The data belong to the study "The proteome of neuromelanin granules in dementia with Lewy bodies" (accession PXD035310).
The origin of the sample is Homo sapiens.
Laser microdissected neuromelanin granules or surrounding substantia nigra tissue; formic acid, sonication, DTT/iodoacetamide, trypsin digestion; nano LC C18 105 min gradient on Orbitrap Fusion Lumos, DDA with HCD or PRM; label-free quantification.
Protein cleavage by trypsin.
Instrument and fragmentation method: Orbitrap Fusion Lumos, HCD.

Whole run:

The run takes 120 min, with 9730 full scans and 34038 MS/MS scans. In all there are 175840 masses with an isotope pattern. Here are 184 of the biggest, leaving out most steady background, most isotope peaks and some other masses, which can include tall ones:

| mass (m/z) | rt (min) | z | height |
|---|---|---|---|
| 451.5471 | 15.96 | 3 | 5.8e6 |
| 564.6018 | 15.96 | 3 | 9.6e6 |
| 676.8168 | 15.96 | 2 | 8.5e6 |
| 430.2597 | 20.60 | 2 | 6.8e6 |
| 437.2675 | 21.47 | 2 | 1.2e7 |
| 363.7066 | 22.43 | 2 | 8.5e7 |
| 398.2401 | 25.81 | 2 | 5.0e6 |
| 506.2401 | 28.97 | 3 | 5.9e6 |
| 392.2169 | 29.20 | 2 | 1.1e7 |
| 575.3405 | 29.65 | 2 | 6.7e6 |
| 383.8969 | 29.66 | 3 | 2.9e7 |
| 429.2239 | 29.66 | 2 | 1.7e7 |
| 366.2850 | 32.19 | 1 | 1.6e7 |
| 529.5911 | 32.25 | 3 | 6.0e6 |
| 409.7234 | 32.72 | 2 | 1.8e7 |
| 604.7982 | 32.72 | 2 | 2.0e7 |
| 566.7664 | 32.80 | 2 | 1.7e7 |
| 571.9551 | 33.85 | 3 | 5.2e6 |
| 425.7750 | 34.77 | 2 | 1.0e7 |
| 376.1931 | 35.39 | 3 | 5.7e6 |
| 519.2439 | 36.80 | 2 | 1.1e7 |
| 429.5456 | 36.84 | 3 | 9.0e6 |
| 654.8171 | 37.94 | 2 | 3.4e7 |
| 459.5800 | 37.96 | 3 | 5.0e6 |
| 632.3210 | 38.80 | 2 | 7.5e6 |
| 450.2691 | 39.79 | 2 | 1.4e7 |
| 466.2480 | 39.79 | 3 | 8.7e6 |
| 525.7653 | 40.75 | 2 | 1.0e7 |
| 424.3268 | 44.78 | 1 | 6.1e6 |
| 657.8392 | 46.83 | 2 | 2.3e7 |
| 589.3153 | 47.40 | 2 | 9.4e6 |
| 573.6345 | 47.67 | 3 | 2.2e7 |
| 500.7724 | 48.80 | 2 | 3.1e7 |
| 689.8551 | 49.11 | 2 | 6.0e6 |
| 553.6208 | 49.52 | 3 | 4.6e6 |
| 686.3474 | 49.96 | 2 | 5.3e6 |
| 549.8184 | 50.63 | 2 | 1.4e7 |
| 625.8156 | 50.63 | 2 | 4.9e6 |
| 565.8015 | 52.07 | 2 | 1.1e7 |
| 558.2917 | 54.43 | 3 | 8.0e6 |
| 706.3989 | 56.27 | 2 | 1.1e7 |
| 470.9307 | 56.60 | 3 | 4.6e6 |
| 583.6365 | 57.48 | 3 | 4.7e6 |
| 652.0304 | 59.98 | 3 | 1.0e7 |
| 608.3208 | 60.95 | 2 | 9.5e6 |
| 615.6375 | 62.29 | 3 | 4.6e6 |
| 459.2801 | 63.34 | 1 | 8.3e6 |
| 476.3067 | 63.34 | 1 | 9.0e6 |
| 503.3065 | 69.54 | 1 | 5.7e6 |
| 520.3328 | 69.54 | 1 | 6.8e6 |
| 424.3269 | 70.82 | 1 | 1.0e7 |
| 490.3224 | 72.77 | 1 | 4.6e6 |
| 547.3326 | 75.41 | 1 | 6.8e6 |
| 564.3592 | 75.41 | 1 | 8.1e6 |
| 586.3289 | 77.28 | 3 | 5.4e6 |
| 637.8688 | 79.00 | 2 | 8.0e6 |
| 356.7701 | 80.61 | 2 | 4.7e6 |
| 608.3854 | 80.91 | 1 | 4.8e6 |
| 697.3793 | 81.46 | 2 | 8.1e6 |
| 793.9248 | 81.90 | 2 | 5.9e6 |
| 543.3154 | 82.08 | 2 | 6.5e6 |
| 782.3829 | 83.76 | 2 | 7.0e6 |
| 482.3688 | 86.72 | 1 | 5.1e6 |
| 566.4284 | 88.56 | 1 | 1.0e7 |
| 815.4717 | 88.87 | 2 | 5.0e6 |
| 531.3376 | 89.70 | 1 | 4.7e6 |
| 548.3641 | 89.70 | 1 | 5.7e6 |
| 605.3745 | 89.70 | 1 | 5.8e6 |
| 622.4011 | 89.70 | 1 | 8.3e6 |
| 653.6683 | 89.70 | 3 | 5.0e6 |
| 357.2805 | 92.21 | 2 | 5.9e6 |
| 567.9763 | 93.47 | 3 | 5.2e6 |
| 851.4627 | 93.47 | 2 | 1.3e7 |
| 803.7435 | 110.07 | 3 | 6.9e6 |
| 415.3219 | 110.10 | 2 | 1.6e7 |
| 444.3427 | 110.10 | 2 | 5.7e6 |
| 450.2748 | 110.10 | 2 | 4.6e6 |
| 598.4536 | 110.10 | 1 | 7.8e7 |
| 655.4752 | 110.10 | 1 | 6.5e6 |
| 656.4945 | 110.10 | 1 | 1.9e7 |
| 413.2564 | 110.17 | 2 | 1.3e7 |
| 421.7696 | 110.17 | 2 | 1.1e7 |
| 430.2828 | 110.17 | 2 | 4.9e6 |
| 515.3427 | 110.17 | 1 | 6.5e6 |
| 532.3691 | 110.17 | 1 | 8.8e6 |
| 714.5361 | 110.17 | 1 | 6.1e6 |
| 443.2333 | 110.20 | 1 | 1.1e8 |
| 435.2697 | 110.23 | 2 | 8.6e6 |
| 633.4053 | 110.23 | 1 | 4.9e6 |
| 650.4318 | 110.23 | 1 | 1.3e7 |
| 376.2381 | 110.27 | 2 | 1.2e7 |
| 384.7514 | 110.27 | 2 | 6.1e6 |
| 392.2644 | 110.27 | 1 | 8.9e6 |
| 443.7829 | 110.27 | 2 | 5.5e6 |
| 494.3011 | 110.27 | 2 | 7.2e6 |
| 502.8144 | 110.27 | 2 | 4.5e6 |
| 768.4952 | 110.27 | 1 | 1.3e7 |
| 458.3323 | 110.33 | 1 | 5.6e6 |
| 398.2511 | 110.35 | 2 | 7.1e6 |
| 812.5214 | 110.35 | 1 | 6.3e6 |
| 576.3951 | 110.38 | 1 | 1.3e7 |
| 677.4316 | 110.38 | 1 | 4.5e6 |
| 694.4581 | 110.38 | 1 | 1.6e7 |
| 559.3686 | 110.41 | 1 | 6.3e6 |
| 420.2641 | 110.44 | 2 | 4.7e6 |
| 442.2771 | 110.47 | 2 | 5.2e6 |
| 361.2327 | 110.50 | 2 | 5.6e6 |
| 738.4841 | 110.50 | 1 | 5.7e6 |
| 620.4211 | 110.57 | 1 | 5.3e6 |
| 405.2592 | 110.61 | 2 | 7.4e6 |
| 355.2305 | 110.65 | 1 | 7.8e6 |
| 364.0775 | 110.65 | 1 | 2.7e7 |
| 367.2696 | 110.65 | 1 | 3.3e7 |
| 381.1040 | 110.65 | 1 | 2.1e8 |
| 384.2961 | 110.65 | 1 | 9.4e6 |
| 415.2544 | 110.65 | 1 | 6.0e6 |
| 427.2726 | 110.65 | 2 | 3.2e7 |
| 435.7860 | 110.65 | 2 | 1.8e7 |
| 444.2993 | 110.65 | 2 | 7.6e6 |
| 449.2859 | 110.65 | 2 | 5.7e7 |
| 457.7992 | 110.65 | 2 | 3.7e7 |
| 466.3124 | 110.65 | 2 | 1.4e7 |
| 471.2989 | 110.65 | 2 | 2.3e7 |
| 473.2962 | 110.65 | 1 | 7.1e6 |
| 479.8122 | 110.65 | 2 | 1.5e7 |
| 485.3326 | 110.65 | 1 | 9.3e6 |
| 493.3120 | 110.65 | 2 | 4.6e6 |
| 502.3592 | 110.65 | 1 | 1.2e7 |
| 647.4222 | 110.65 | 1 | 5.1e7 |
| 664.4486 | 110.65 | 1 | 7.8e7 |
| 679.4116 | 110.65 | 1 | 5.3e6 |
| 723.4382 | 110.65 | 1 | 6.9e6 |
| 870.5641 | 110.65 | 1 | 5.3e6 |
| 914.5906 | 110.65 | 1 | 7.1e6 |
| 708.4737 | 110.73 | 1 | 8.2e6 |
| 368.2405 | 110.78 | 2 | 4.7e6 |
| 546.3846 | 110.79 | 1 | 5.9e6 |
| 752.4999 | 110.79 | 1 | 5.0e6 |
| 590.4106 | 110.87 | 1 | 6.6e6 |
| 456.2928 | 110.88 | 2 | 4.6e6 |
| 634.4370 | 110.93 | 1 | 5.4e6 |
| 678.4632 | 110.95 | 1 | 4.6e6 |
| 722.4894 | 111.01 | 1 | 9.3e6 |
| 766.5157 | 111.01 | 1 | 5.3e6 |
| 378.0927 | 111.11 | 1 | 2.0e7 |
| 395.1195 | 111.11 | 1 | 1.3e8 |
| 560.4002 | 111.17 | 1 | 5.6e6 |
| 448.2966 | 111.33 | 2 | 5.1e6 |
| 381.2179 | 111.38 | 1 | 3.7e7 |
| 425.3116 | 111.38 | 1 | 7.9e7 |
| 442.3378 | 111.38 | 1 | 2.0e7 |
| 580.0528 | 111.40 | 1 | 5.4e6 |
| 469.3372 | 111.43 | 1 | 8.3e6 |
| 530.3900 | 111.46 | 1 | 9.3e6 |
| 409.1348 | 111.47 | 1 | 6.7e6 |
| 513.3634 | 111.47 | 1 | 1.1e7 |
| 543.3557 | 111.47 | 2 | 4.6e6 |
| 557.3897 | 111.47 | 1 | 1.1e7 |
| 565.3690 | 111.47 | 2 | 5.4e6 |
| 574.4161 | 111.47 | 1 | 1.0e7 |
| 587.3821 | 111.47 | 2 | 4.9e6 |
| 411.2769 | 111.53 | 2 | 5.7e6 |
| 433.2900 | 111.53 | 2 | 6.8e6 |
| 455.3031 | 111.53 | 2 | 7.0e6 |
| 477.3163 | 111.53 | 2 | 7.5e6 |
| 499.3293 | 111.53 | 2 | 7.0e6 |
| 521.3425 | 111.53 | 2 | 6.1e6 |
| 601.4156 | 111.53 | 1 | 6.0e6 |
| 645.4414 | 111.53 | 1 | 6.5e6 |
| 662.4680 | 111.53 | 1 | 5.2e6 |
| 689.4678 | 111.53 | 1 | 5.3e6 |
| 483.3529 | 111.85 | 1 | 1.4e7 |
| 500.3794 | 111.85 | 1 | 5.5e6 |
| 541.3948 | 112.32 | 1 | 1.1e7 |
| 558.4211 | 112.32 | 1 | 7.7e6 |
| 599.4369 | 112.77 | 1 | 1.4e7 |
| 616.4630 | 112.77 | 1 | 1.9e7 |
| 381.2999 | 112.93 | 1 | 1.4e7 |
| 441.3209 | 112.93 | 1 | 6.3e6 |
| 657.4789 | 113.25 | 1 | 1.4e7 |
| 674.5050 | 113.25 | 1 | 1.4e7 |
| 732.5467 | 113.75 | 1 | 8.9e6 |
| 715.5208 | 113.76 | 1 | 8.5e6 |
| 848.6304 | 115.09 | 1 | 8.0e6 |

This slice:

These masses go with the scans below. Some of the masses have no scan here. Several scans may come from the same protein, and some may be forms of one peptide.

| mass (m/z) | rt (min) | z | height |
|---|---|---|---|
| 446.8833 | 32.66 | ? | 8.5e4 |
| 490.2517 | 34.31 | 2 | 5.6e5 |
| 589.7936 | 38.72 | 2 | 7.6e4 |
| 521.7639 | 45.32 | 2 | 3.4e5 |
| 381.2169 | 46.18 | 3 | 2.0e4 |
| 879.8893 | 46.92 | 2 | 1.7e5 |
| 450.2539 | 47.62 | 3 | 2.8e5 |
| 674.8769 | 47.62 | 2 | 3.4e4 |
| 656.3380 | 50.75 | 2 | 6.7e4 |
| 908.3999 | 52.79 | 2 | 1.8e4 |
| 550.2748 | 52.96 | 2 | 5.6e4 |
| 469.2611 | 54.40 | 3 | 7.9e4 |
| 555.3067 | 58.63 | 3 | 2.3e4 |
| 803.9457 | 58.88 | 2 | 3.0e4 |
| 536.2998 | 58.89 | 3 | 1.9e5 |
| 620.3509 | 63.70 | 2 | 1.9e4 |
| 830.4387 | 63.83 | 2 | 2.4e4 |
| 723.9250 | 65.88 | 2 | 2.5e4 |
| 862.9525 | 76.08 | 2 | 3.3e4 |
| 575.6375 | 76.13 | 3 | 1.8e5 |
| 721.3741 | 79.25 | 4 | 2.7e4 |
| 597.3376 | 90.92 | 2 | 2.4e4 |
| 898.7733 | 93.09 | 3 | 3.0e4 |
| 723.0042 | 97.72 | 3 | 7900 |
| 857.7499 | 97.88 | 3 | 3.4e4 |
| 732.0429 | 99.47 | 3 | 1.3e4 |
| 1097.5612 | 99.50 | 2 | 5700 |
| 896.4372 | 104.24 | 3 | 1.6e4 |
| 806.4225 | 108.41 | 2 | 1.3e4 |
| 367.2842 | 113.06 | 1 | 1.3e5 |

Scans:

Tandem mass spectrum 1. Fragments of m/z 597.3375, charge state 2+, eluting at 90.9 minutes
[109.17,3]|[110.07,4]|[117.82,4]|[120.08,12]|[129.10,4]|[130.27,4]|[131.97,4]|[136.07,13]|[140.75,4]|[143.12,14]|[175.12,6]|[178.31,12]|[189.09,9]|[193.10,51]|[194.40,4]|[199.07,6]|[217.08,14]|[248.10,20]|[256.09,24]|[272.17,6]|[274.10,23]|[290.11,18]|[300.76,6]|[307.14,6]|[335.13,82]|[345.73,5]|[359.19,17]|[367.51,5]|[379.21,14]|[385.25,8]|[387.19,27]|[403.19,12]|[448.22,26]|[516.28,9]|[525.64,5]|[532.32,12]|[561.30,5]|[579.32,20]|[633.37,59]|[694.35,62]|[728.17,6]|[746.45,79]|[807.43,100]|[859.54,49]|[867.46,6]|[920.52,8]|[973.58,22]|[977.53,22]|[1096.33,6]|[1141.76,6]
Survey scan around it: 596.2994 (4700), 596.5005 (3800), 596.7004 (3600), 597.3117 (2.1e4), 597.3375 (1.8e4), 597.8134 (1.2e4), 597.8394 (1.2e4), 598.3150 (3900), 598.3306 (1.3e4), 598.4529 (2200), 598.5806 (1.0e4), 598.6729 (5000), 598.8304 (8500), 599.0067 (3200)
Proposed sequence: [Carbamidomethyl]-YNIITFLPR
Probability correct: 0.85
From: Phospholipid-transporting ATPase IA (ATP8A1, Q9Y2Q0)
Fragment annotation: imm F 120.08, imm Y 136.07, y1+ 175.12, a1+ 193.10, y2+ 272.17, a2+ 307.14, b2+ 335.13, y3+ 385.25, b3+ 448.22, y4+ 532.32, b4+ 561.30, y5+ 633.37, y6+ 746.45, y7+ 859.54, y8+ 973.58

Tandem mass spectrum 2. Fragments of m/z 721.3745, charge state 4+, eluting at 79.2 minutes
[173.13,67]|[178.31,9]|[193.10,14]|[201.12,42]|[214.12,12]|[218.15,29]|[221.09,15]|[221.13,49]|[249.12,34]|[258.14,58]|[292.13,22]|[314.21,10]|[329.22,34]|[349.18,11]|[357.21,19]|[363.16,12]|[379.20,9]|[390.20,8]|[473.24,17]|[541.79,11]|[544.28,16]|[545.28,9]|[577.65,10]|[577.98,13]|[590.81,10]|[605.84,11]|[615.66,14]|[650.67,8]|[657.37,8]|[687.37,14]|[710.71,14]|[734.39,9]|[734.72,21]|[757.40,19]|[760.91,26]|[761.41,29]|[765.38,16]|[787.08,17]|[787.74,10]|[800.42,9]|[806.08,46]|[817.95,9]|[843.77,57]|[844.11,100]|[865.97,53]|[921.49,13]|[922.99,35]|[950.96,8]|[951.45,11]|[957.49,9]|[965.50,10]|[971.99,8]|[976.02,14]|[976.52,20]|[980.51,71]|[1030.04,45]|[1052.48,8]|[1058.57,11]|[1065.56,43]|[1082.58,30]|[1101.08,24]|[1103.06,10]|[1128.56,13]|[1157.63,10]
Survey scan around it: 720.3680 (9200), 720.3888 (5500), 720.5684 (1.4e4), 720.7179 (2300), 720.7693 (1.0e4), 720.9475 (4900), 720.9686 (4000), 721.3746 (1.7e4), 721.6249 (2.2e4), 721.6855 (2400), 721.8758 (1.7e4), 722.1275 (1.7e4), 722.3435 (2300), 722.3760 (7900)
Proposed sequence: SLGVGYAAVDNPIFYKPNTAM[Carbamidomethyl]LLGDAK
Probability correct: 0.30
Next best: SLGVGYAAVDNPIFYKPNTAMLLGD[Carbamidomethyl]AK (0.05)
Localization is not certain.
From: NAD(P) transhydrogenase, mitochondrial (NNT, Q13423), if the peptide is right
Fragment annotation (top candidate): a2+ 173.13, b2+ 201.12, int. GVG 214.12, y2+ 218.15, b3+ 258.14, int. GYA 292.13, a4+ 329.22, b4+ 357.21, int. GYAA 363.16, y4+ 390.20, y17+++ 650.67, b9-H2O+ 800.42, y9+ 976.52

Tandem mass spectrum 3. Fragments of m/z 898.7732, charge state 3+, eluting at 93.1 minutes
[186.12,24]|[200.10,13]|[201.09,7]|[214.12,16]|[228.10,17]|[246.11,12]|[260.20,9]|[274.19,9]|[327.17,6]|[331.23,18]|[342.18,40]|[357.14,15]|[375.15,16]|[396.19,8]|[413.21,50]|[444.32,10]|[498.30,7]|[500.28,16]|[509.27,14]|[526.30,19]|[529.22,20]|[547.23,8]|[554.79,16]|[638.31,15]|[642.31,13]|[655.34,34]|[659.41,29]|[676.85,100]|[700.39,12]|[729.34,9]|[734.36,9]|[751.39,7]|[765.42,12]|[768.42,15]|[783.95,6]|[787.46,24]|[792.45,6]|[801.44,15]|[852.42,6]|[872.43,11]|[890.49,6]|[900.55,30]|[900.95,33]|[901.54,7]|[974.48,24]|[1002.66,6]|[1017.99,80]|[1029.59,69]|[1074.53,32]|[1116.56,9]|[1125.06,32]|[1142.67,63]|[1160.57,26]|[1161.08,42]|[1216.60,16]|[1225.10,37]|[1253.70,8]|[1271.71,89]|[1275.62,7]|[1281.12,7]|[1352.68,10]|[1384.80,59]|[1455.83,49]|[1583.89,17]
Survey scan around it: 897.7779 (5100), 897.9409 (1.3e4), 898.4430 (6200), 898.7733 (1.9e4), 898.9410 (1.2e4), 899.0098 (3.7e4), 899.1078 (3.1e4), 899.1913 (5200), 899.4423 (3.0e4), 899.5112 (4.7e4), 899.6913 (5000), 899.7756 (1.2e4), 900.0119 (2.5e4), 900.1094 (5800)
Proposed sequence: [Carbamidomethyl]-STEATLSFGYLDPFPPEERPEVR
Probability correct: 0.75
From: Contactin-1 (CNTN1, Q12860), if the peptide is right
Fragment annotation: b2-H2O+ 228.10, b2+ 246.11, y2+ 274.19, b3-H2O+ 357.14, b3+ 375.15, y4+ 500.28, b5-H2O+ 529.22, b5+ 547.23, y9++ 554.79, b6-H2O+ 642.31, y11++ 676.85, b7-H2O+ 729.34, y12++ 734.36, y14++ 872.43, y15++ 900.95, y16++ 974.48, y17++ 1017.99, y18++ 1074.53, y19++ 1125.06, y20++ 1160.57, y20++ iso1 1161.08, y21++ 1225.10, y22++ 1275.62, y11+ 1352.68

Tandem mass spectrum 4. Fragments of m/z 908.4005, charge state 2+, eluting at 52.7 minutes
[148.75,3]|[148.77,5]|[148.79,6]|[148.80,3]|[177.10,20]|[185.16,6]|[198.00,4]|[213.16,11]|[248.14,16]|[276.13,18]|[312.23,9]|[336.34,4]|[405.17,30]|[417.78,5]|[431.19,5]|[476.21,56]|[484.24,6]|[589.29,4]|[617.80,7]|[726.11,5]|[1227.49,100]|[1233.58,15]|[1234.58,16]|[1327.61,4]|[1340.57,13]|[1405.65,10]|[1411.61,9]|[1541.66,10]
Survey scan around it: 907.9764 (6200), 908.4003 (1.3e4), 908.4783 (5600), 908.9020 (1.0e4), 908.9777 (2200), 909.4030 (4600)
Proposed sequence: [Carbamidomethyl]-FAEALPSDEEGESYSK
Probability correct: 0.40
From: Proenkephalin-A (PENK, P01210), if the peptide is right
Fragment annotation: a1+ 177.10, a2+ 248.14, b2+ 276.13, b3+ 405.17, b4+ 476.21, y4+ 484.24, b5+ 589.29, y11+ 1227.49, y12+ 1340.57, y13+ 1411.61

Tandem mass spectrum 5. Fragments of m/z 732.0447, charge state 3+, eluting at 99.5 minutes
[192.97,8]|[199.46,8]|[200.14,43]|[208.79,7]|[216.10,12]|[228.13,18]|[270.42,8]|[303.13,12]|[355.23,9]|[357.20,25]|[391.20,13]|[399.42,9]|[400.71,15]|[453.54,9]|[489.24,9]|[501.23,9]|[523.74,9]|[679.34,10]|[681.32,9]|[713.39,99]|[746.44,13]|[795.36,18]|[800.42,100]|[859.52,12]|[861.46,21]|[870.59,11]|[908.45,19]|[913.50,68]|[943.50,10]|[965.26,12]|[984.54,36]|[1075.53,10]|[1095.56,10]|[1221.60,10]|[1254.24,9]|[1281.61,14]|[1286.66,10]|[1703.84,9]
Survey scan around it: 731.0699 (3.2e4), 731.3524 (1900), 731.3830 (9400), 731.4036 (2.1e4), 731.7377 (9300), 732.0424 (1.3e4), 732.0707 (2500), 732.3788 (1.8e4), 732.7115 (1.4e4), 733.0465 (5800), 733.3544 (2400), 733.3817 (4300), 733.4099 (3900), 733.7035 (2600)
Proposed sequence: NIYQEFLSSQALSPVNIDR
Probability correct: 0.90
From: Regulator of G-protein signaling 14 (RGS14, O43566)
Fragment annotation: a2+ 200.14, int. SQ 216.10, b2+ 228.13, int. SSQ 303.13, y6++ 357.20, b3+ 391.20, y7++ 400.71, y6+ 713.39, b6+ 795.36, y7+ 800.42, b7+ 908.45, y8+ 913.50, y9+ 984.54, b11+ 1281.61, y12+ 1286.66

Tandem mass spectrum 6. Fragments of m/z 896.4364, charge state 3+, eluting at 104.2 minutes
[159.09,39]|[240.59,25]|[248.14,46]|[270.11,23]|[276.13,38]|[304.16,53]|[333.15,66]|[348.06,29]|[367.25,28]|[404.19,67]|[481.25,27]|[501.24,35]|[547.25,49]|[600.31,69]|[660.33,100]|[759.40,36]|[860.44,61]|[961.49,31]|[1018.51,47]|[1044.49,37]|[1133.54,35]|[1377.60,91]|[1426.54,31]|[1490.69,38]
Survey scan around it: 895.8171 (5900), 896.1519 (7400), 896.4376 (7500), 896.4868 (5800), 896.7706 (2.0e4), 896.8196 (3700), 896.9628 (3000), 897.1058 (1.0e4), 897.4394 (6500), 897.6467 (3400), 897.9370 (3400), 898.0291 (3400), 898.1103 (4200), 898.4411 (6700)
Proposed sequence: [Carbamidomethyl]-AFGAPVPSVQWLDEDGTTVLQDER
Probability correct: 0.75
From: Neural cell adhesion molecule L1 (L1CAM, P32004), if the peptide is right
Fragment annotation: imm W 159.09, a2+ 248.14, b2+ 276.13, y2+ 304.16, b3+ 333.15, b4+ 404.19, y8++ 481.25, b5+ 501.24, y4+ 547.25, b6+ 600.31, y5+ 660.33, y6+ 759.40, y7+ 860.44, y8+ 961.49, y9+ 1018.51, y18++ 1044.49, y10+ 1133.54, y12+ 1377.60, y13+ 1490.69

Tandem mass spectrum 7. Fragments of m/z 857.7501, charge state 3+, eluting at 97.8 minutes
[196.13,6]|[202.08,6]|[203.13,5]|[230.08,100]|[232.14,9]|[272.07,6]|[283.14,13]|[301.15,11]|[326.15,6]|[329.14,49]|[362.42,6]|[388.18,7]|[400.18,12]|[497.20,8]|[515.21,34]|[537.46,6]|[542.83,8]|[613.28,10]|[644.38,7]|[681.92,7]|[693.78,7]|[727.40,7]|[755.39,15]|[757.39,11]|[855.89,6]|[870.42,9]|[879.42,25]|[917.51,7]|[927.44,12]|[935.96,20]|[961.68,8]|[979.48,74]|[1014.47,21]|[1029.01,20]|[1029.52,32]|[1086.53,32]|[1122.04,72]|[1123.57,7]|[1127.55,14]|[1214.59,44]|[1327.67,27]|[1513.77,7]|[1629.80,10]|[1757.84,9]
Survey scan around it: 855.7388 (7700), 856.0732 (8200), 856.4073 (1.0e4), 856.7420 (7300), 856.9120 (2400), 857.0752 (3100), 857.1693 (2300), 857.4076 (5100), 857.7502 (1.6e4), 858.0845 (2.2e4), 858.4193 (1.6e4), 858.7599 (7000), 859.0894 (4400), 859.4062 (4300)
Proposed sequence: [Carbamidomethyl]-DGVADVSIEDSVISLSGDHC[Carbamidomethyl]IIGR
Probability correct: 0.70
From: Superoxide dismutase [Cu-Zn] (SOD1, P00441), if the peptide is right
Fragment annotation: a2+ 202.08, b2+ 230.08, y2+ 232.14, a3+ 301.15, b3+ 329.14, b4+ 400.18, b5-H2O+ 497.20, b5+ 515.21, y6+ 755.39, y14++ 757.39, y7+ 870.42, y16++ 879.42, y8+ 927.44, y17++ 935.96, y18++ 979.48, y9+ 1014.47, y19++ 1029.01, y19++ iso1 1029.52, y20++ 1086.53, y21++ 1122.04, y10+ 1127.55, y11+ 1214.59, y12+ 1327.67, y14+ 1513.77, y16+ 1757.84

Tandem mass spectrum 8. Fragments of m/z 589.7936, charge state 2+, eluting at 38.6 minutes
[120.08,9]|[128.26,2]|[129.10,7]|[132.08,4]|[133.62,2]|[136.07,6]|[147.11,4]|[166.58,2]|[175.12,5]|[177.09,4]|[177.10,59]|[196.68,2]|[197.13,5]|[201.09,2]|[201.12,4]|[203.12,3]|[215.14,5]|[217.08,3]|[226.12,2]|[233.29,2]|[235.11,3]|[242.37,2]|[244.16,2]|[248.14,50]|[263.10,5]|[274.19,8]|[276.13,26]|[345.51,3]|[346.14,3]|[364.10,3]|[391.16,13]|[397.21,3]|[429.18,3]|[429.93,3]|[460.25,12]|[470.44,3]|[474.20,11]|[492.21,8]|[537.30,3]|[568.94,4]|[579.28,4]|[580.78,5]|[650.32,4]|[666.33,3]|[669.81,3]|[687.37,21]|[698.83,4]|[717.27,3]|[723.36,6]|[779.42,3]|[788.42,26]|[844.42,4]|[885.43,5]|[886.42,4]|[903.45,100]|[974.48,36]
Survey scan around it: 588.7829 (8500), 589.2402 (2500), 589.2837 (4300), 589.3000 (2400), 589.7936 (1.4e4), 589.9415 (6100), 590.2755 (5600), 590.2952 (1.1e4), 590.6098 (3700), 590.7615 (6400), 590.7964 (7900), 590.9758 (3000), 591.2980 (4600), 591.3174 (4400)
Proposed sequence: [Carbamidomethyl]-FADTVQGEVR
Probability correct: 0.80
From: Ketimine reductase mu-crystallin (CRYM, Q14894), if the peptide is right
Fragment annotation: imm F 120.08, y1+ 175.12, a1+ 177.10, int. TV 201.12, int. DT 217.08, a2+ 248.14, y2+ 274.19, b2+ 276.13, b3+ 391.16, y4+ 460.25, b4-H2O+ 474.20, b4+ 492.21, parent-H2O++ 580.78, y6+ 687.37, y7+ 788.42, y8-H2O+ 885.43, y8-NH3+ 886.42, y8+ 903.45, y9+ 974.48

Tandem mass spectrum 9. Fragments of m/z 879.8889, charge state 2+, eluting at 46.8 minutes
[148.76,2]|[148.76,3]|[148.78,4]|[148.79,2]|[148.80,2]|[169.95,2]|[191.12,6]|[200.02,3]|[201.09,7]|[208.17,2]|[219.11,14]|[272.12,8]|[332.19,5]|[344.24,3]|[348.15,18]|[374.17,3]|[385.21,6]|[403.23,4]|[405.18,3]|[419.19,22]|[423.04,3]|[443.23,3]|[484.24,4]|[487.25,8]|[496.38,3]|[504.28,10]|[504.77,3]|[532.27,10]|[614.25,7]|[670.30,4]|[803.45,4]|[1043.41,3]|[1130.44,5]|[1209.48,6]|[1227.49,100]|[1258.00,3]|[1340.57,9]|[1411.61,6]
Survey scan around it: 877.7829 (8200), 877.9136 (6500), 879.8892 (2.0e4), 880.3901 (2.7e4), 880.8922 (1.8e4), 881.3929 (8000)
Proposed sequence: FAEALPSDEEGESYSK
Probability correct: 0.99
From: Proenkephalin-A (PENK, P01210)
Fragment annotation: a2+ 191.12, int. AE 201.09, b2+ 219.11, int. AEA 272.12, b3+ 348.15, int. AEAL 385.21, b4+ 419.19, y4+ 484.24, a5+ 504.28, b5+ 532.27, y11++ 614.25, y6+ 670.30, y9+ 1043.41, y10+ 1130.44, y11-H2O+ 1209.48, y11+ 1227.49, y12+ 1340.57, y13+ 1411.61

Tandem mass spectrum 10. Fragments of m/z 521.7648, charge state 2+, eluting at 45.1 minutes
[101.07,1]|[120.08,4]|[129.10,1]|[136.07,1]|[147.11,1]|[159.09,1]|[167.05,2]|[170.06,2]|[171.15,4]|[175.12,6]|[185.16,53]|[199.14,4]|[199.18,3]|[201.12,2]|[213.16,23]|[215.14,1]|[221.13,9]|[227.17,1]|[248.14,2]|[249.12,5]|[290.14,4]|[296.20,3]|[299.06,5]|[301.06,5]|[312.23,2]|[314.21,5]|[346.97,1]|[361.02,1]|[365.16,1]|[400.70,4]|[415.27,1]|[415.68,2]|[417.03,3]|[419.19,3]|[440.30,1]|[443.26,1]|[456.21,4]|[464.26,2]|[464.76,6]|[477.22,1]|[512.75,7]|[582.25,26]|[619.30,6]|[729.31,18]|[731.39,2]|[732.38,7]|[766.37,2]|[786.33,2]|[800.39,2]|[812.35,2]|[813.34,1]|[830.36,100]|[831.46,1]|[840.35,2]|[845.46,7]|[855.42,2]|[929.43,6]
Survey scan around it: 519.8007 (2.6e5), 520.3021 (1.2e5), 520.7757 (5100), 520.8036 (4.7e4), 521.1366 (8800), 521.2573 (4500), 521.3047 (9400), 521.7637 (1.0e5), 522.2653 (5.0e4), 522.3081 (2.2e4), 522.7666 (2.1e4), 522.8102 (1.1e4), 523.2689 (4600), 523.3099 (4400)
Proposed sequence: LVTFYEDR
Probability correct: 0.99
From: Ketimine reductase mu-crystallin (CRYM, Q14894)
Fragment annotation: imm F 120.08, imm Y 136.07, y1+ 175.12, a2+ 185.16, int. VT 201.12, b2+ 213.16, int. TF-CO 221.13, int. TF 249.12, y2+ 290.14, b3-H2O+ 296.20, b3+ 314.21, y5++ 365.16, y6++ 415.68, y3+ 419.19, b4-H2O+ 443.26, y7-H2O++ 456.21, parent-H2O++ 512.75, y4+ 582.25, y5+ 729.31, y6-H2O+ 812.35, y6-NH3+ 813.34, y6+ 830.36, y7+ 929.43
Further peaks fit a co-eluting peptide: VVLIGDSGVGK (2+, m/z 522.31): y1+ 147.11, b2+ 199.14, b3+ 312.23, y7+ 619.30, y8+ 732.38, y9+ 845.46

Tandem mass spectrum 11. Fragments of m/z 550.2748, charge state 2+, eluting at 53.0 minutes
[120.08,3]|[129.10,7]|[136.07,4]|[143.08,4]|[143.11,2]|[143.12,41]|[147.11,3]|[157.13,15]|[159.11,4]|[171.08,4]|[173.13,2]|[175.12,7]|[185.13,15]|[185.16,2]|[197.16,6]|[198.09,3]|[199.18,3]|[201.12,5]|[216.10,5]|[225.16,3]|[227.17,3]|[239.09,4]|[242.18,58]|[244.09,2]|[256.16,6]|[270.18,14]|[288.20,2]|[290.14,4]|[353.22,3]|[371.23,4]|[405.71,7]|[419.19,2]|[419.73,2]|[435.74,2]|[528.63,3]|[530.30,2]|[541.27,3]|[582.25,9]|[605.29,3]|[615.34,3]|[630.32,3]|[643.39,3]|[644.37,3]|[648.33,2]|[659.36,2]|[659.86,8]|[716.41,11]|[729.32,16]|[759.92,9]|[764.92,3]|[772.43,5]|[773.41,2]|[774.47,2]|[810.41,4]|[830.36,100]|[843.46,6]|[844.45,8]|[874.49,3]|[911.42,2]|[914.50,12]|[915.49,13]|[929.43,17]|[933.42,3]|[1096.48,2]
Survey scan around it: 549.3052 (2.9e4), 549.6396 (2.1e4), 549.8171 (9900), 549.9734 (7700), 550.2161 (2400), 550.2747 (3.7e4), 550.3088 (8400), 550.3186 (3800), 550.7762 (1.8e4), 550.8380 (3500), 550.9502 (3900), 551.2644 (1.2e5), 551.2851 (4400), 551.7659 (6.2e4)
Compared with scan 10, the neutral mass is about 57.02 Da heavier. The peaks in common include that scan's y1+, y2+, y3+, y4+, y5+, y6+ and y7+. Shifted by that mass: scan 10's b2+ to 270.18, b3+ to 371.23.
Proposed sequence: [Carbamidomethyl]-LVTFYEDR
Probability correct: 0.85
From: Ketimine reductase mu-crystallin (CRYM, Q14894)
Fragment annotation: imm F 120.08, imm Y 136.07, a1+ 143.12, int. VT-CO 173.13, y1+ 175.12, int. VT 201.12, a2+ 242.18, b2+ 270.18, y2+ 290.14, b3-H2O+ 353.22, b3+ 371.23, y3+ 419.19, parent-H2O++ 541.27, y4+ 582.25, y5+ 729.32, y6+ 830.36, y7-H2O+ 911.42, y7+ 929.43

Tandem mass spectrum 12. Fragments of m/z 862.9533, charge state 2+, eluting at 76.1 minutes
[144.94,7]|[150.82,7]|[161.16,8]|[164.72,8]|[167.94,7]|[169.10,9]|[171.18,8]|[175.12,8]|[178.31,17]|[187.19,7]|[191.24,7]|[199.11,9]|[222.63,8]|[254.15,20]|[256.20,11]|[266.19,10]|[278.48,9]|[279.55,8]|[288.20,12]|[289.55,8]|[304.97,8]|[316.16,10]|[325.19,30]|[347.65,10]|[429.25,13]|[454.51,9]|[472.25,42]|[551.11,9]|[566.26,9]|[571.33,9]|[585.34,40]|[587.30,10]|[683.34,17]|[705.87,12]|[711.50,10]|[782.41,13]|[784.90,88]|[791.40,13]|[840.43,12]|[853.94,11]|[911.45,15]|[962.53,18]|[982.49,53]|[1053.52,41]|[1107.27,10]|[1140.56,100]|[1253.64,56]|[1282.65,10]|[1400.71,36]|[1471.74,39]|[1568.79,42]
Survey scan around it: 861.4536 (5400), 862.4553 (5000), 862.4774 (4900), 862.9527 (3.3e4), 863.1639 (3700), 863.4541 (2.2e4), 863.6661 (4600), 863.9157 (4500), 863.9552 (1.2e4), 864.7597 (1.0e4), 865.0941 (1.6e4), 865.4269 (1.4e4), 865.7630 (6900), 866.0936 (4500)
Proposed sequence: [Carbamidomethyl]-VPAFLSAAEVEEHLR
Probability correct: 0.90
From: Ketimine reductase mu-crystallin (CRYM, Q14894)
Fragment annotation: int. PA 169.10, y1+ 175.12, b2+ 254.15, y2+ 288.20, int. PAF 316.16, b3+ 325.19, int. PAFL 429.25, b4+ 472.25, b5+ 585.34, y5+ 683.34, y6+ 782.41, y14++ 784.90, parent-H2O++ 853.94, y7+ 911.45, y8+ 982.49, y9+ 1053.52, y10+ 1140.56, y11+ 1253.64, y12+ 1400.71, y13+ 1471.74, y14+ 1568.79

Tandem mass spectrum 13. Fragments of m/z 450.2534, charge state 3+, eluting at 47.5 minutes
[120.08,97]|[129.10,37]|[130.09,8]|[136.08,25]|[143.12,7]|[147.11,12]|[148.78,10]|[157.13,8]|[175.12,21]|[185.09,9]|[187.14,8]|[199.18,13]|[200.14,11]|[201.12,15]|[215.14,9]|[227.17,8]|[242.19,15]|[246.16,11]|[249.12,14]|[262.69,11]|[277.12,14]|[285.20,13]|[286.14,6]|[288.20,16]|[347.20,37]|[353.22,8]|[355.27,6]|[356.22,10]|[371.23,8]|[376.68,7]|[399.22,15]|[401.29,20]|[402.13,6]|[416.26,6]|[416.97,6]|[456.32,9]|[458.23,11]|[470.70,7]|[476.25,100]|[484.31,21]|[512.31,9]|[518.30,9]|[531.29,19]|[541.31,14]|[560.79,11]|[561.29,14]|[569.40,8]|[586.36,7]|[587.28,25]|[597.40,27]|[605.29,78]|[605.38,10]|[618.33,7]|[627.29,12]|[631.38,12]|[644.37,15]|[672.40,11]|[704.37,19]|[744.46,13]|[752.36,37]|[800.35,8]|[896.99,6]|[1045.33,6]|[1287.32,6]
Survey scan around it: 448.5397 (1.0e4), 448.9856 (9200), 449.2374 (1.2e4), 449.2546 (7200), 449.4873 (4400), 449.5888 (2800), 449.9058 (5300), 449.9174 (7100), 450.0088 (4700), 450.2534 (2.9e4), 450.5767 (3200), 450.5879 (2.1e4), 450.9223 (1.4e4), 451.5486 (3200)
Proposed sequence: LKELIFEETAR
Probability correct: 0.99
From: Mitogen-activated protein kinase 1 (MAPK1, P28482)
Fragment annotation: imm F 120.08, y1+ 175.12, int. LI-CO 199.18, int. LI 227.17, b2+ 242.19, y2+ 246.16, int. FE-CO 249.12, int. FE 277.12, y3+ 347.20, b3-H2O+ 353.22, int. ELI 356.22, b3+ 371.23, y6++ 376.68, a4+ 456.32, y4-H2O+ 458.23, y4+ 476.25, b4+ 484.31, a5+ 569.40, y5-H2O+ 587.28, b5+ 597.40, y5+ 605.29, y10++ 618.33, b6+ 744.46, y6+ 752.36
Further peaks fit a co-eluting peptide: RLEAAYLDLQR (3+, m/z 449.92): y3+ 416.26, y4+ 531.29, b5+ 541.31, y5+ 644.37, b6+ 704.37

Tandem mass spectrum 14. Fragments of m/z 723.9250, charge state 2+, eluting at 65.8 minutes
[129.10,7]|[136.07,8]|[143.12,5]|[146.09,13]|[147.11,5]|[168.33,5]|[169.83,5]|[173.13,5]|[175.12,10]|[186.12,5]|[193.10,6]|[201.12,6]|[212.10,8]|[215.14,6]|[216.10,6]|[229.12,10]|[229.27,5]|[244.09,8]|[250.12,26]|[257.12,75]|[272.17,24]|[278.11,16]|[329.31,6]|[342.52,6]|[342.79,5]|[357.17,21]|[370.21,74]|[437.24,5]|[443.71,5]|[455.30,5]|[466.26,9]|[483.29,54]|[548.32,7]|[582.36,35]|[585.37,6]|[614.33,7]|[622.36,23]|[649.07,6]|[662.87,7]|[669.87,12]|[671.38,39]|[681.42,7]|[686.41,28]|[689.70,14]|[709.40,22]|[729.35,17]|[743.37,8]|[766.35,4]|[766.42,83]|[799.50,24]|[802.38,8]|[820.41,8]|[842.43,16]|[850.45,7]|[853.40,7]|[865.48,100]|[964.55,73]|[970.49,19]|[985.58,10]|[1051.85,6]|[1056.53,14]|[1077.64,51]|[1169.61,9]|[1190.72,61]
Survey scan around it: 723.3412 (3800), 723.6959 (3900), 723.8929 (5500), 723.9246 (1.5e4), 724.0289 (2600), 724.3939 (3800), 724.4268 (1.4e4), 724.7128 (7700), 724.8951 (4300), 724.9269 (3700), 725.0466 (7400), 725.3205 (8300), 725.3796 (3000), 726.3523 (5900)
Proposed sequence: [Carbamidomethyl]-AQLLVVGSPGPVPR
Probability correct: 0.70
From: Neural cell adhesion molecule L1 (L1CAM, P32004), if the peptide is right
Fragment annotation: y1+ 175.12, b2+ 257.12, y2+ 272.17, b3+ 370.21, a4+ 455.30, b4-NH3+ 466.26, b4+ 483.29, b5+ 582.36, y6+ 622.36, b6+ 681.42, y7+ 709.40, y8+ 766.42, y9+ 865.48, y10+ 964.55, y11+ 1077.64, y12+ 1190.72

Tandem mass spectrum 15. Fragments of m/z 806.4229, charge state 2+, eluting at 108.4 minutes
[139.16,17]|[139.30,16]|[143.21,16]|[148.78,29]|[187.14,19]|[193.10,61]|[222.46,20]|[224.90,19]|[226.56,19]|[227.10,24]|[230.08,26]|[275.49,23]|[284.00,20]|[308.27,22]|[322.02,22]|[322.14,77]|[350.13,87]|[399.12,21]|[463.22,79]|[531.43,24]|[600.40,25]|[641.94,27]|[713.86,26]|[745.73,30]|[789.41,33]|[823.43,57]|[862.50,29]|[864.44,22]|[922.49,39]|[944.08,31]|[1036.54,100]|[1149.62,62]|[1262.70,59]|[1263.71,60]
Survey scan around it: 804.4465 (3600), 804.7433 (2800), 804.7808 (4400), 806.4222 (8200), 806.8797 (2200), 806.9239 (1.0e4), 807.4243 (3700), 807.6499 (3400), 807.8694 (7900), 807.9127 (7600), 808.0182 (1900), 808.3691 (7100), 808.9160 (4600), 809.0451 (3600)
Proposed sequence: [Carbamidomethyl]-YELLNVLEFTSAR
Probability correct: 0.30
Next best: YE[Carbamidomethyl]LLNVLEFTSAR (0.05)
Localization is not certain.
From: Phospholipid-transporting ATPase IA (ATP8A1, Q9Y2Q0), if the peptide is right
Fragment annotation (top candidate): a1+ 193.10, a2+ 322.14, b2+ 350.13, b3+ 463.22, b6+ 789.41, y7+ 823.43, y8+ 922.49, y9+ 1036.54, y10+ 1149.62, y11+ 1262.70, y11+ iso1 1263.71

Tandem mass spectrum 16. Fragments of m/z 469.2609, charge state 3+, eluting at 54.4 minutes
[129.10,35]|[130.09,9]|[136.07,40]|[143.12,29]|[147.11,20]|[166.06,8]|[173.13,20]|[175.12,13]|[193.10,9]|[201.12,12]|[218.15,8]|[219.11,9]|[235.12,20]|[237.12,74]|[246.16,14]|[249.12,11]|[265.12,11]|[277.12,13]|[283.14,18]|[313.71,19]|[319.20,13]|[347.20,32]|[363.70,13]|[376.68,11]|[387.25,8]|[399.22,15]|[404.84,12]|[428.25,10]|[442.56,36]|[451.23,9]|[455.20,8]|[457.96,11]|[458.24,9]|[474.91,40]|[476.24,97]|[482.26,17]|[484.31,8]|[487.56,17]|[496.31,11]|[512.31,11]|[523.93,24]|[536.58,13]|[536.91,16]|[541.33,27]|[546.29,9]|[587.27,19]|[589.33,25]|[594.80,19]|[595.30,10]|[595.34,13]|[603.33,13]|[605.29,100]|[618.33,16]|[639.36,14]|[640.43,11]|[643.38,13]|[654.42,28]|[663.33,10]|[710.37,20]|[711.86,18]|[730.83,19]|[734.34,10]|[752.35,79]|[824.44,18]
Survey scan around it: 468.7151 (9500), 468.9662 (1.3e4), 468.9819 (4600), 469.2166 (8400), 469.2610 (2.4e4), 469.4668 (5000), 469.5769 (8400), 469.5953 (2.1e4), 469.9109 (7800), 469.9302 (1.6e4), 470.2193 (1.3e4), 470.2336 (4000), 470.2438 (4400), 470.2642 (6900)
Relative to scan 13, the neutral mass is about 57.02 Da heavier. Recurring here: scan 13's y1+, y2+, y3+, y4+, y5+, y6+, y6++ and y10++. Moved by the same mass: that scan's b3+ to 428.25, b4+ to 541.33, b5+ to 654.42.
Proposed sequence: [Carbamidomethyl]-LKELIFEETAR
Probability correct: 0.85
From: Mitogen-activated protein kinase 1 (MAPK1, P28482)
Fragment annotation: a1+ 143.12, y1+ 175.12, y2+ 246.16, b5-NH3++ 319.20, y3+ 347.20, y6++ 376.68, b3+ 428.25, y4-H2O+ 458.24, y4+ 476.24, int. KELI 484.31, b4+ 541.33, y5-H2O+ 587.27, y5+ 605.29, y10++ 618.33, b5+ 654.42, y6-H2O+ 734.34, y6+ 752.35

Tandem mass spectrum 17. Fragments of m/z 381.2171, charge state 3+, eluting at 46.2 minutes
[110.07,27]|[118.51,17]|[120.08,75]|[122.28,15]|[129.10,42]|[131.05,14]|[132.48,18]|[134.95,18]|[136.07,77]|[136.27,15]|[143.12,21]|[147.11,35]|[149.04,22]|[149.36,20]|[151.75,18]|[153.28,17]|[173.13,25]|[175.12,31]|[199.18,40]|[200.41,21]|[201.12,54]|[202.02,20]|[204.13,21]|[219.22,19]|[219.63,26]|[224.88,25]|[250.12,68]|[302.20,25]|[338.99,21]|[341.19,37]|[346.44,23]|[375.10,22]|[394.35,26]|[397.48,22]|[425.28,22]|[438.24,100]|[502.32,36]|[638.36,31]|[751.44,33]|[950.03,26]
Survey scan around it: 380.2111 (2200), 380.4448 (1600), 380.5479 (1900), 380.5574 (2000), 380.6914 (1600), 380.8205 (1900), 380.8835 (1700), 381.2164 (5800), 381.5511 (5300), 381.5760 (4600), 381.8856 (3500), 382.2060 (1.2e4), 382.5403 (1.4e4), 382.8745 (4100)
Proposed sequence: NYLLSLPH[Carbamidomethyl]K
Probability correct: 0.75
From: Mitogen-activated protein kinase 1 (MAPK1, P28482), if the peptide is right
Fragment annotation: imm H 110.07, y1-H2O+ 129.10, imm Y 136.07, y1+ 147.11, y3++ 219.63, a2+ 250.12, y2+ 341.19, y3+ 438.24, y5+ 638.36, y6+ 751.44

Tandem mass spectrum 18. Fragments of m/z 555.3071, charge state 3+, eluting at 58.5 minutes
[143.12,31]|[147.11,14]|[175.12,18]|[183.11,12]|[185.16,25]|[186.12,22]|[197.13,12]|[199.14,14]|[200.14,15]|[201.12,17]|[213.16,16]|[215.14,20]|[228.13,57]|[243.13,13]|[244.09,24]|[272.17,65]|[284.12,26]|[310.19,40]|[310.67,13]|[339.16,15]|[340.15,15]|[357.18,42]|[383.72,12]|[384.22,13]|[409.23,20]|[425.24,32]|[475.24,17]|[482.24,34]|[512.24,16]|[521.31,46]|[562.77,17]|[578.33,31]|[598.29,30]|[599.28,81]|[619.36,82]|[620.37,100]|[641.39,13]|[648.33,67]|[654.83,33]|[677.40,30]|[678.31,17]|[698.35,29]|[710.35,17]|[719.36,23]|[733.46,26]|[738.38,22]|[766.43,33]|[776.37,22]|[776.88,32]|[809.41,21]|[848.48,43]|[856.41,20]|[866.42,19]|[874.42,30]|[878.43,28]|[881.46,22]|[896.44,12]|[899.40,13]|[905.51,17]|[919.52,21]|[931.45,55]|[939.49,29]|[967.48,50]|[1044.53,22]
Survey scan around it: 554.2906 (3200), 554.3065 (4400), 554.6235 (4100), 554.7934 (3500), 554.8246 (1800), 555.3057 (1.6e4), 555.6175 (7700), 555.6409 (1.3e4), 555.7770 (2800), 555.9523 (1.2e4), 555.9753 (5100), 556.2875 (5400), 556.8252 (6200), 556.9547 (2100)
Proposed sequence: [Carbamidomethyl]-TTKPYPADIVVQFK
Probability correct: 0.50
Next best: TTK[Carbamidomethyl]PYPADIVVQFK (0.10)
Localization is not certain.
From: Contactin-1 (CNTN1, Q12860), if the peptide is right
Fragment annotation (top candidate): y1+ 147.11, int. PAD 284.12, y4+ 521.31, y5+ 620.37, b5+ 648.33, y6+ 733.46, y7+ 848.48, y8+ 919.52, b8+ 931.45, b9+ 1044.53

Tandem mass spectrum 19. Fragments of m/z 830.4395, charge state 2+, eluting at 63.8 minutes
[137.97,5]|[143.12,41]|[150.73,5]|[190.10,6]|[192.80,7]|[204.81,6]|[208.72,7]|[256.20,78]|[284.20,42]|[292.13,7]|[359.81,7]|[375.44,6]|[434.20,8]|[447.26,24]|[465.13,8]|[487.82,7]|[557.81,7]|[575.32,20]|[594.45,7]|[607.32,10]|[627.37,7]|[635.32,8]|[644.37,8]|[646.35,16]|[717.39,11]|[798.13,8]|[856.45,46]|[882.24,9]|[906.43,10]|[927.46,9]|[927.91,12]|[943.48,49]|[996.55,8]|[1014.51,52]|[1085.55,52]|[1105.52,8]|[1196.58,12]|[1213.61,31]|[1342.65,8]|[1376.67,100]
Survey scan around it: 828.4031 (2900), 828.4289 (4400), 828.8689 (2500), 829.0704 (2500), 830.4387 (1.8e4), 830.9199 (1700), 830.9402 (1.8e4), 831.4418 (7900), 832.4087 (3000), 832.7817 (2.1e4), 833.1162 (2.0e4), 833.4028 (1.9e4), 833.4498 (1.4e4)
Proposed sequence: [Carbamidomethyl]-IIYQAASPDEGALVR
Probability correct: 0.65
From: Phospholipid-transporting ATPase IA (ATP8A1, Q9Y2Q0), if the peptide is right
Fragment annotation: a1+ 143.12, a2+ 256.20, b2+ 284.20, int. YQ 292.13, int. YQAA 434.20, b3+ 447.26, b4+ 575.32, y6+ 644.37, b5+ 646.35, b6+ 717.39, y8+ 856.45, y9+ 943.48, y10+ 1014.51, y11+ 1085.55, y12-NH3+ 1196.58, y12+ 1213.61, y13+ 1376.67

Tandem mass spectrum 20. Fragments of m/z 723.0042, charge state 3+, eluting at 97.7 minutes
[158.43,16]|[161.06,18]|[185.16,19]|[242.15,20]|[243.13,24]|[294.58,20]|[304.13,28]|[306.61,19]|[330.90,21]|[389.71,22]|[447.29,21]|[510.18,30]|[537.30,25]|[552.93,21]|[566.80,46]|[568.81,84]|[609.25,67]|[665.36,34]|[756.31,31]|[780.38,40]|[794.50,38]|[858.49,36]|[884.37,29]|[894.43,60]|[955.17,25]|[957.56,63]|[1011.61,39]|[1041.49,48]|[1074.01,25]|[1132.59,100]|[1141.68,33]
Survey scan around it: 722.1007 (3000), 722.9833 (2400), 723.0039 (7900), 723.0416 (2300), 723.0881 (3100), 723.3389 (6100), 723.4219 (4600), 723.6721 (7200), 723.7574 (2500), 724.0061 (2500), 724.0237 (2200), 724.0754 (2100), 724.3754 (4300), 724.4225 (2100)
Proposed sequence: [Carbamidomethyl]-SSYDVFQLEFNDGAYNIK
Probability correct: 0.65
From: Fascin (FSCN1, Q16658), if the peptide is right
Fragment annotation: b4+ 510.18, y4+ 537.30, b5+ 609.25, y6+ 665.36, b6+ 756.31, y7+ 780.38, b7+ 884.37, y8+ 894.43, y9+ 1041.49

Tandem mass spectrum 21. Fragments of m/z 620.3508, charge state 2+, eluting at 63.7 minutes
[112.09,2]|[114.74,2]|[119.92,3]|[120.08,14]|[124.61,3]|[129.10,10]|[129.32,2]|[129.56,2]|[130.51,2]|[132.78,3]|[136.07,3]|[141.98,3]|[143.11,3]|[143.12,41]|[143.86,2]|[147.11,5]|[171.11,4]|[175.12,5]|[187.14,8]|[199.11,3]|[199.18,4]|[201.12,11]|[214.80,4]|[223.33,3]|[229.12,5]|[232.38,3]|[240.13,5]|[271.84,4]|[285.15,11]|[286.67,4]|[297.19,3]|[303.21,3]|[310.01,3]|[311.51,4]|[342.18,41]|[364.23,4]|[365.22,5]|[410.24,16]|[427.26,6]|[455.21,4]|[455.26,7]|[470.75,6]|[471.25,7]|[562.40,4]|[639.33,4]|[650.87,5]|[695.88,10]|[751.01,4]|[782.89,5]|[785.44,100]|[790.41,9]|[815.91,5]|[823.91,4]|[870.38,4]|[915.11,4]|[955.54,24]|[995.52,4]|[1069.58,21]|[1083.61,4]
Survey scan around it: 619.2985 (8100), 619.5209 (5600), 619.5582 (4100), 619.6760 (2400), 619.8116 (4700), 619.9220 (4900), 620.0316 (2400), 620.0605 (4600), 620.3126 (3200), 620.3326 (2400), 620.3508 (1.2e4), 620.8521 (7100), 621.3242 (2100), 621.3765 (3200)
Proposed sequence: [Carbamidomethyl]-INGIPVEELAK
Probability correct: 0.90
From: Neural cell adhesion molecule L1 (L1CAM, P32004)
Fragment annotation: y1-H2O+ 129.10, a1+ 143.12, y1+ 147.11, b1+ 171.11, y2-NH3+ 201.12, int. VE 229.12, b2+ 285.15, b3+ 342.18, a4+ 427.26, int. PVEE 455.21, b4+ 455.26, int. PVEELA 639.33, y7+ 785.44, y9+ 955.54, y10+ 1069.58

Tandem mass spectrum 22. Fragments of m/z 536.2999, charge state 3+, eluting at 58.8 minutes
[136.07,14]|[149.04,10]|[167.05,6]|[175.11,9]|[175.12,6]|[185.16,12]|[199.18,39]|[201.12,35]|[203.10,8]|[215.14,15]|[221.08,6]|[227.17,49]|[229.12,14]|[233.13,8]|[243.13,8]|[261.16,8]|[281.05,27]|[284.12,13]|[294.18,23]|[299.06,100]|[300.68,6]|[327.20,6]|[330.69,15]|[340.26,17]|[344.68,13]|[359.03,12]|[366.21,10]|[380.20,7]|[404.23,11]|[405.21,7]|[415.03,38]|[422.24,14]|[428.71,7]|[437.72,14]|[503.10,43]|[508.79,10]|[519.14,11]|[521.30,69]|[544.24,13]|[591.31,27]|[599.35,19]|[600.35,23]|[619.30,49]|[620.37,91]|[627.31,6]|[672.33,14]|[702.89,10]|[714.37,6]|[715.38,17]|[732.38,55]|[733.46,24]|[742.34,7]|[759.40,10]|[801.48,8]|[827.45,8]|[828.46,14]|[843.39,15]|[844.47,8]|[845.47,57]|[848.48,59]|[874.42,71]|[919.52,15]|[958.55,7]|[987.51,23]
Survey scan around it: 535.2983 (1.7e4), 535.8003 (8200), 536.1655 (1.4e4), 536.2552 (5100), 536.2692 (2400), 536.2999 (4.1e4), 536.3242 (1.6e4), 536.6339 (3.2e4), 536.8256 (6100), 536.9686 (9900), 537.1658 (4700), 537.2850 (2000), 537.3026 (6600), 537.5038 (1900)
Proposed sequence: TTKPYPADIVVQFK
Probability correct: 0.99
From: Contactin-1 (CNTN1, Q12860)
Fragment annotation: imm Y 136.07, a2+ 175.11, b2+ 203.10, y4++ 261.16, int. PAD 284.12, y2+ 294.18, int. TKP 327.20, b6++ 344.68, b7++ 380.20, y3-H2O+ 404.23, y3-NH3+ 405.21, y3+ 422.24, b8-H2O++ 428.71, b8++ 437.72, y9++ 508.79, y4+ 521.30, int. PYPAD 544.24, b5+ 591.31, y5+ 620.37, y12++ 702.89, y6+ 733.46, b7+ 759.40, y7+ 848.48, b8+ 874.42, y8+ 919.52, b9+ 987.51

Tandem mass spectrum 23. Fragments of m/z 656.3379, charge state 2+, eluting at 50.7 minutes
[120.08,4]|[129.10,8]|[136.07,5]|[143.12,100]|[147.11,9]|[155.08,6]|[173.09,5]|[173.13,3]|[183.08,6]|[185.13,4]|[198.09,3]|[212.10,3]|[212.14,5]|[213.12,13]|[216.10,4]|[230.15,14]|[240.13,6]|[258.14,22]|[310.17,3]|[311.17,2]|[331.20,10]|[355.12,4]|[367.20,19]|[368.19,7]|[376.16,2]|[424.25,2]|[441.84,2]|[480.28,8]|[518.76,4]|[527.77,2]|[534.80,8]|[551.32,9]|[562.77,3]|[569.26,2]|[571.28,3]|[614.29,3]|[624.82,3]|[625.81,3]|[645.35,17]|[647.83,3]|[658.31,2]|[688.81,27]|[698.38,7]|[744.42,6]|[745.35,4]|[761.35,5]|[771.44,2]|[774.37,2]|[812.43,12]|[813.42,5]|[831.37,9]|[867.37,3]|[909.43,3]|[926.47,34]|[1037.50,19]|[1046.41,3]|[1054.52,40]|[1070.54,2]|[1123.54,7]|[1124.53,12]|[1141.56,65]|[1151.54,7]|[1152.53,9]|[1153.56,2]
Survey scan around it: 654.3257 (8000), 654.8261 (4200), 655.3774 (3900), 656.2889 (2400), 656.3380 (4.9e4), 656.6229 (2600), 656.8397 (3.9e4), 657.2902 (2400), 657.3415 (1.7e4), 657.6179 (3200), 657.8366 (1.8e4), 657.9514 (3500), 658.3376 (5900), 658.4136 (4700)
Proposed sequence: [Carbamidomethyl]-LSQNNFALGYK
Probability correct: 0.60
From: Non-selective voltage-gated ion channel VDAC3 (VDAC3, Q9Y277), if the peptide is right
Fragment annotation: imm F 120.08, y1-H2O+ 129.10, imm Y 136.07, a1+ 143.12, y1+ 147.11, int. AL 185.13, int. SQ-H2O 198.09, int. SQ 216.10, a2+ 230.15, b2-H2O+ 240.13, b2+ 258.14, y2+ 310.17, y3+ 367.20, b3-H2O+ 368.19, int. NNF 376.16, y4+ 480.28, y9++ 527.77, y5+ 551.32, y10-NH3++ 562.77, y10++ 571.28, b5+ 614.29, y6+ 698.38, b6+ 761.35, y7+ 812.43, y8-NH3+ 909.43, y8+ 926.47, y9-NH3+ 1037.50, y9+ 1054.52, y10-H2O+ 1123.54, y10-NH3+ 1124.53, y10+ 1141.56

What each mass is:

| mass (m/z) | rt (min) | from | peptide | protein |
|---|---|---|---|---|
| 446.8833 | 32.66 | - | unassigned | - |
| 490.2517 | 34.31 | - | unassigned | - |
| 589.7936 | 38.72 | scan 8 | [Carbamidomethyl]-FADTVQGEVR (uncertain) | CRYM, if the peptide is right |
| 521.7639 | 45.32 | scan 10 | LVTFYEDR | CRYM |
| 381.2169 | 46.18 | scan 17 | NYLLSLPH[Carbamidomethyl]K (uncertain) | MAPK1, if the peptide is right |
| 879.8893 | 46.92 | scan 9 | FAEALPSDEEGESYSK | PENK |
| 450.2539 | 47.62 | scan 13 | LKELIFEETAR | MAPK1 |
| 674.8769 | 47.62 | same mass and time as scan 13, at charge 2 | LKELIFEETAR | MAPK1 |
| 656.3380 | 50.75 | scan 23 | [Carbamidomethyl]-LSQNNFALGYK (uncertain) | VDAC3, if the peptide is right |
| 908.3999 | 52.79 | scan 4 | [Carbamidomethyl]-FAEALPSDEEGESYSK (only a guess) | PENK, if the peptide is right |
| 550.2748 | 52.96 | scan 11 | [Carbamidomethyl]-LVTFYEDR | CRYM |
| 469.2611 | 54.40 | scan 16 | [Carbamidomethyl]-LKELIFEETAR | MAPK1 |
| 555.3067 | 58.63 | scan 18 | [Carbamidomethyl]-TTKPYPADIVVQFK (uncertain) | CNTN1, if the peptide is right |
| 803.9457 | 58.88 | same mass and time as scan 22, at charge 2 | TTKPYPADIVVQFK | CNTN1 |
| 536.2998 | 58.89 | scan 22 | TTKPYPADIVVQFK | CNTN1 |
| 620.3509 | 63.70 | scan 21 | [Carbamidomethyl]-INGIPVEELAK | L1CAM |
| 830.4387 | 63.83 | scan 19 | [Carbamidomethyl]-IIYQAASPDEGALVR (uncertain) | ATP8A1, if the peptide is right |
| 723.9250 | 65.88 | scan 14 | [Carbamidomethyl]-AQLLVVGSPGPVPR (uncertain) | L1CAM, if the peptide is right |
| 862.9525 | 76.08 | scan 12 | [Carbamidomethyl]-VPAFLSAAEVEEHLR | CRYM |
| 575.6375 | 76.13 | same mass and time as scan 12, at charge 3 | [Carbamidomethyl]-VPAFLSAAEVEEHLR | CRYM |
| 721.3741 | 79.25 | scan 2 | SLGVGYAAVDNPIFYKPNTAM[Carbamidomethyl]LLGDAK (only a guess) | NNT, if the peptide is right |
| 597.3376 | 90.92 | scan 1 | [Carbamidomethyl]-YNIITFLPR | ATP8A1 |
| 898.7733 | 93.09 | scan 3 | [Carbamidomethyl]-STEATLSFGYLDPFPPEERPEVR (uncertain) | CNTN1, if the peptide is right |
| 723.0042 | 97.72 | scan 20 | [Carbamidomethyl]-SSYDVFQLEFNDGAYNIK (uncertain) | FSCN1, if the peptide is right |
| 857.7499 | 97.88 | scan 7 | [Carbamidomethyl]-DGVADVSIEDSVISLSGDHC[Carbamidomethyl]IIGR (uncertain) | SOD1, if the peptide is right |
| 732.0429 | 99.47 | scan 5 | NIYQEFLSSQALSPVNIDR | RGS14 |
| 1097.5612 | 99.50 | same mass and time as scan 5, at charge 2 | NIYQEFLSSQALSPVNIDR | RGS14 |
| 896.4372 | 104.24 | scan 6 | [Carbamidomethyl]-AFGAPVPSVQWLDEDGTTVLQDER (uncertain) | L1CAM, if the peptide is right |
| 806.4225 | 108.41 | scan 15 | [Carbamidomethyl]-YELLNVLEFTSAR (only a guess) | ATP8A1, if the peptide is right |
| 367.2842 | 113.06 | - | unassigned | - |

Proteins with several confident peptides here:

- Scans 10, 11 and 12: 2 peptides of Ketimine reductase mu-crystallin (CRYM, Q14894). These scans cover residues 4-18 and 76-83 of its 314 residues. Scan 8 may belong here too.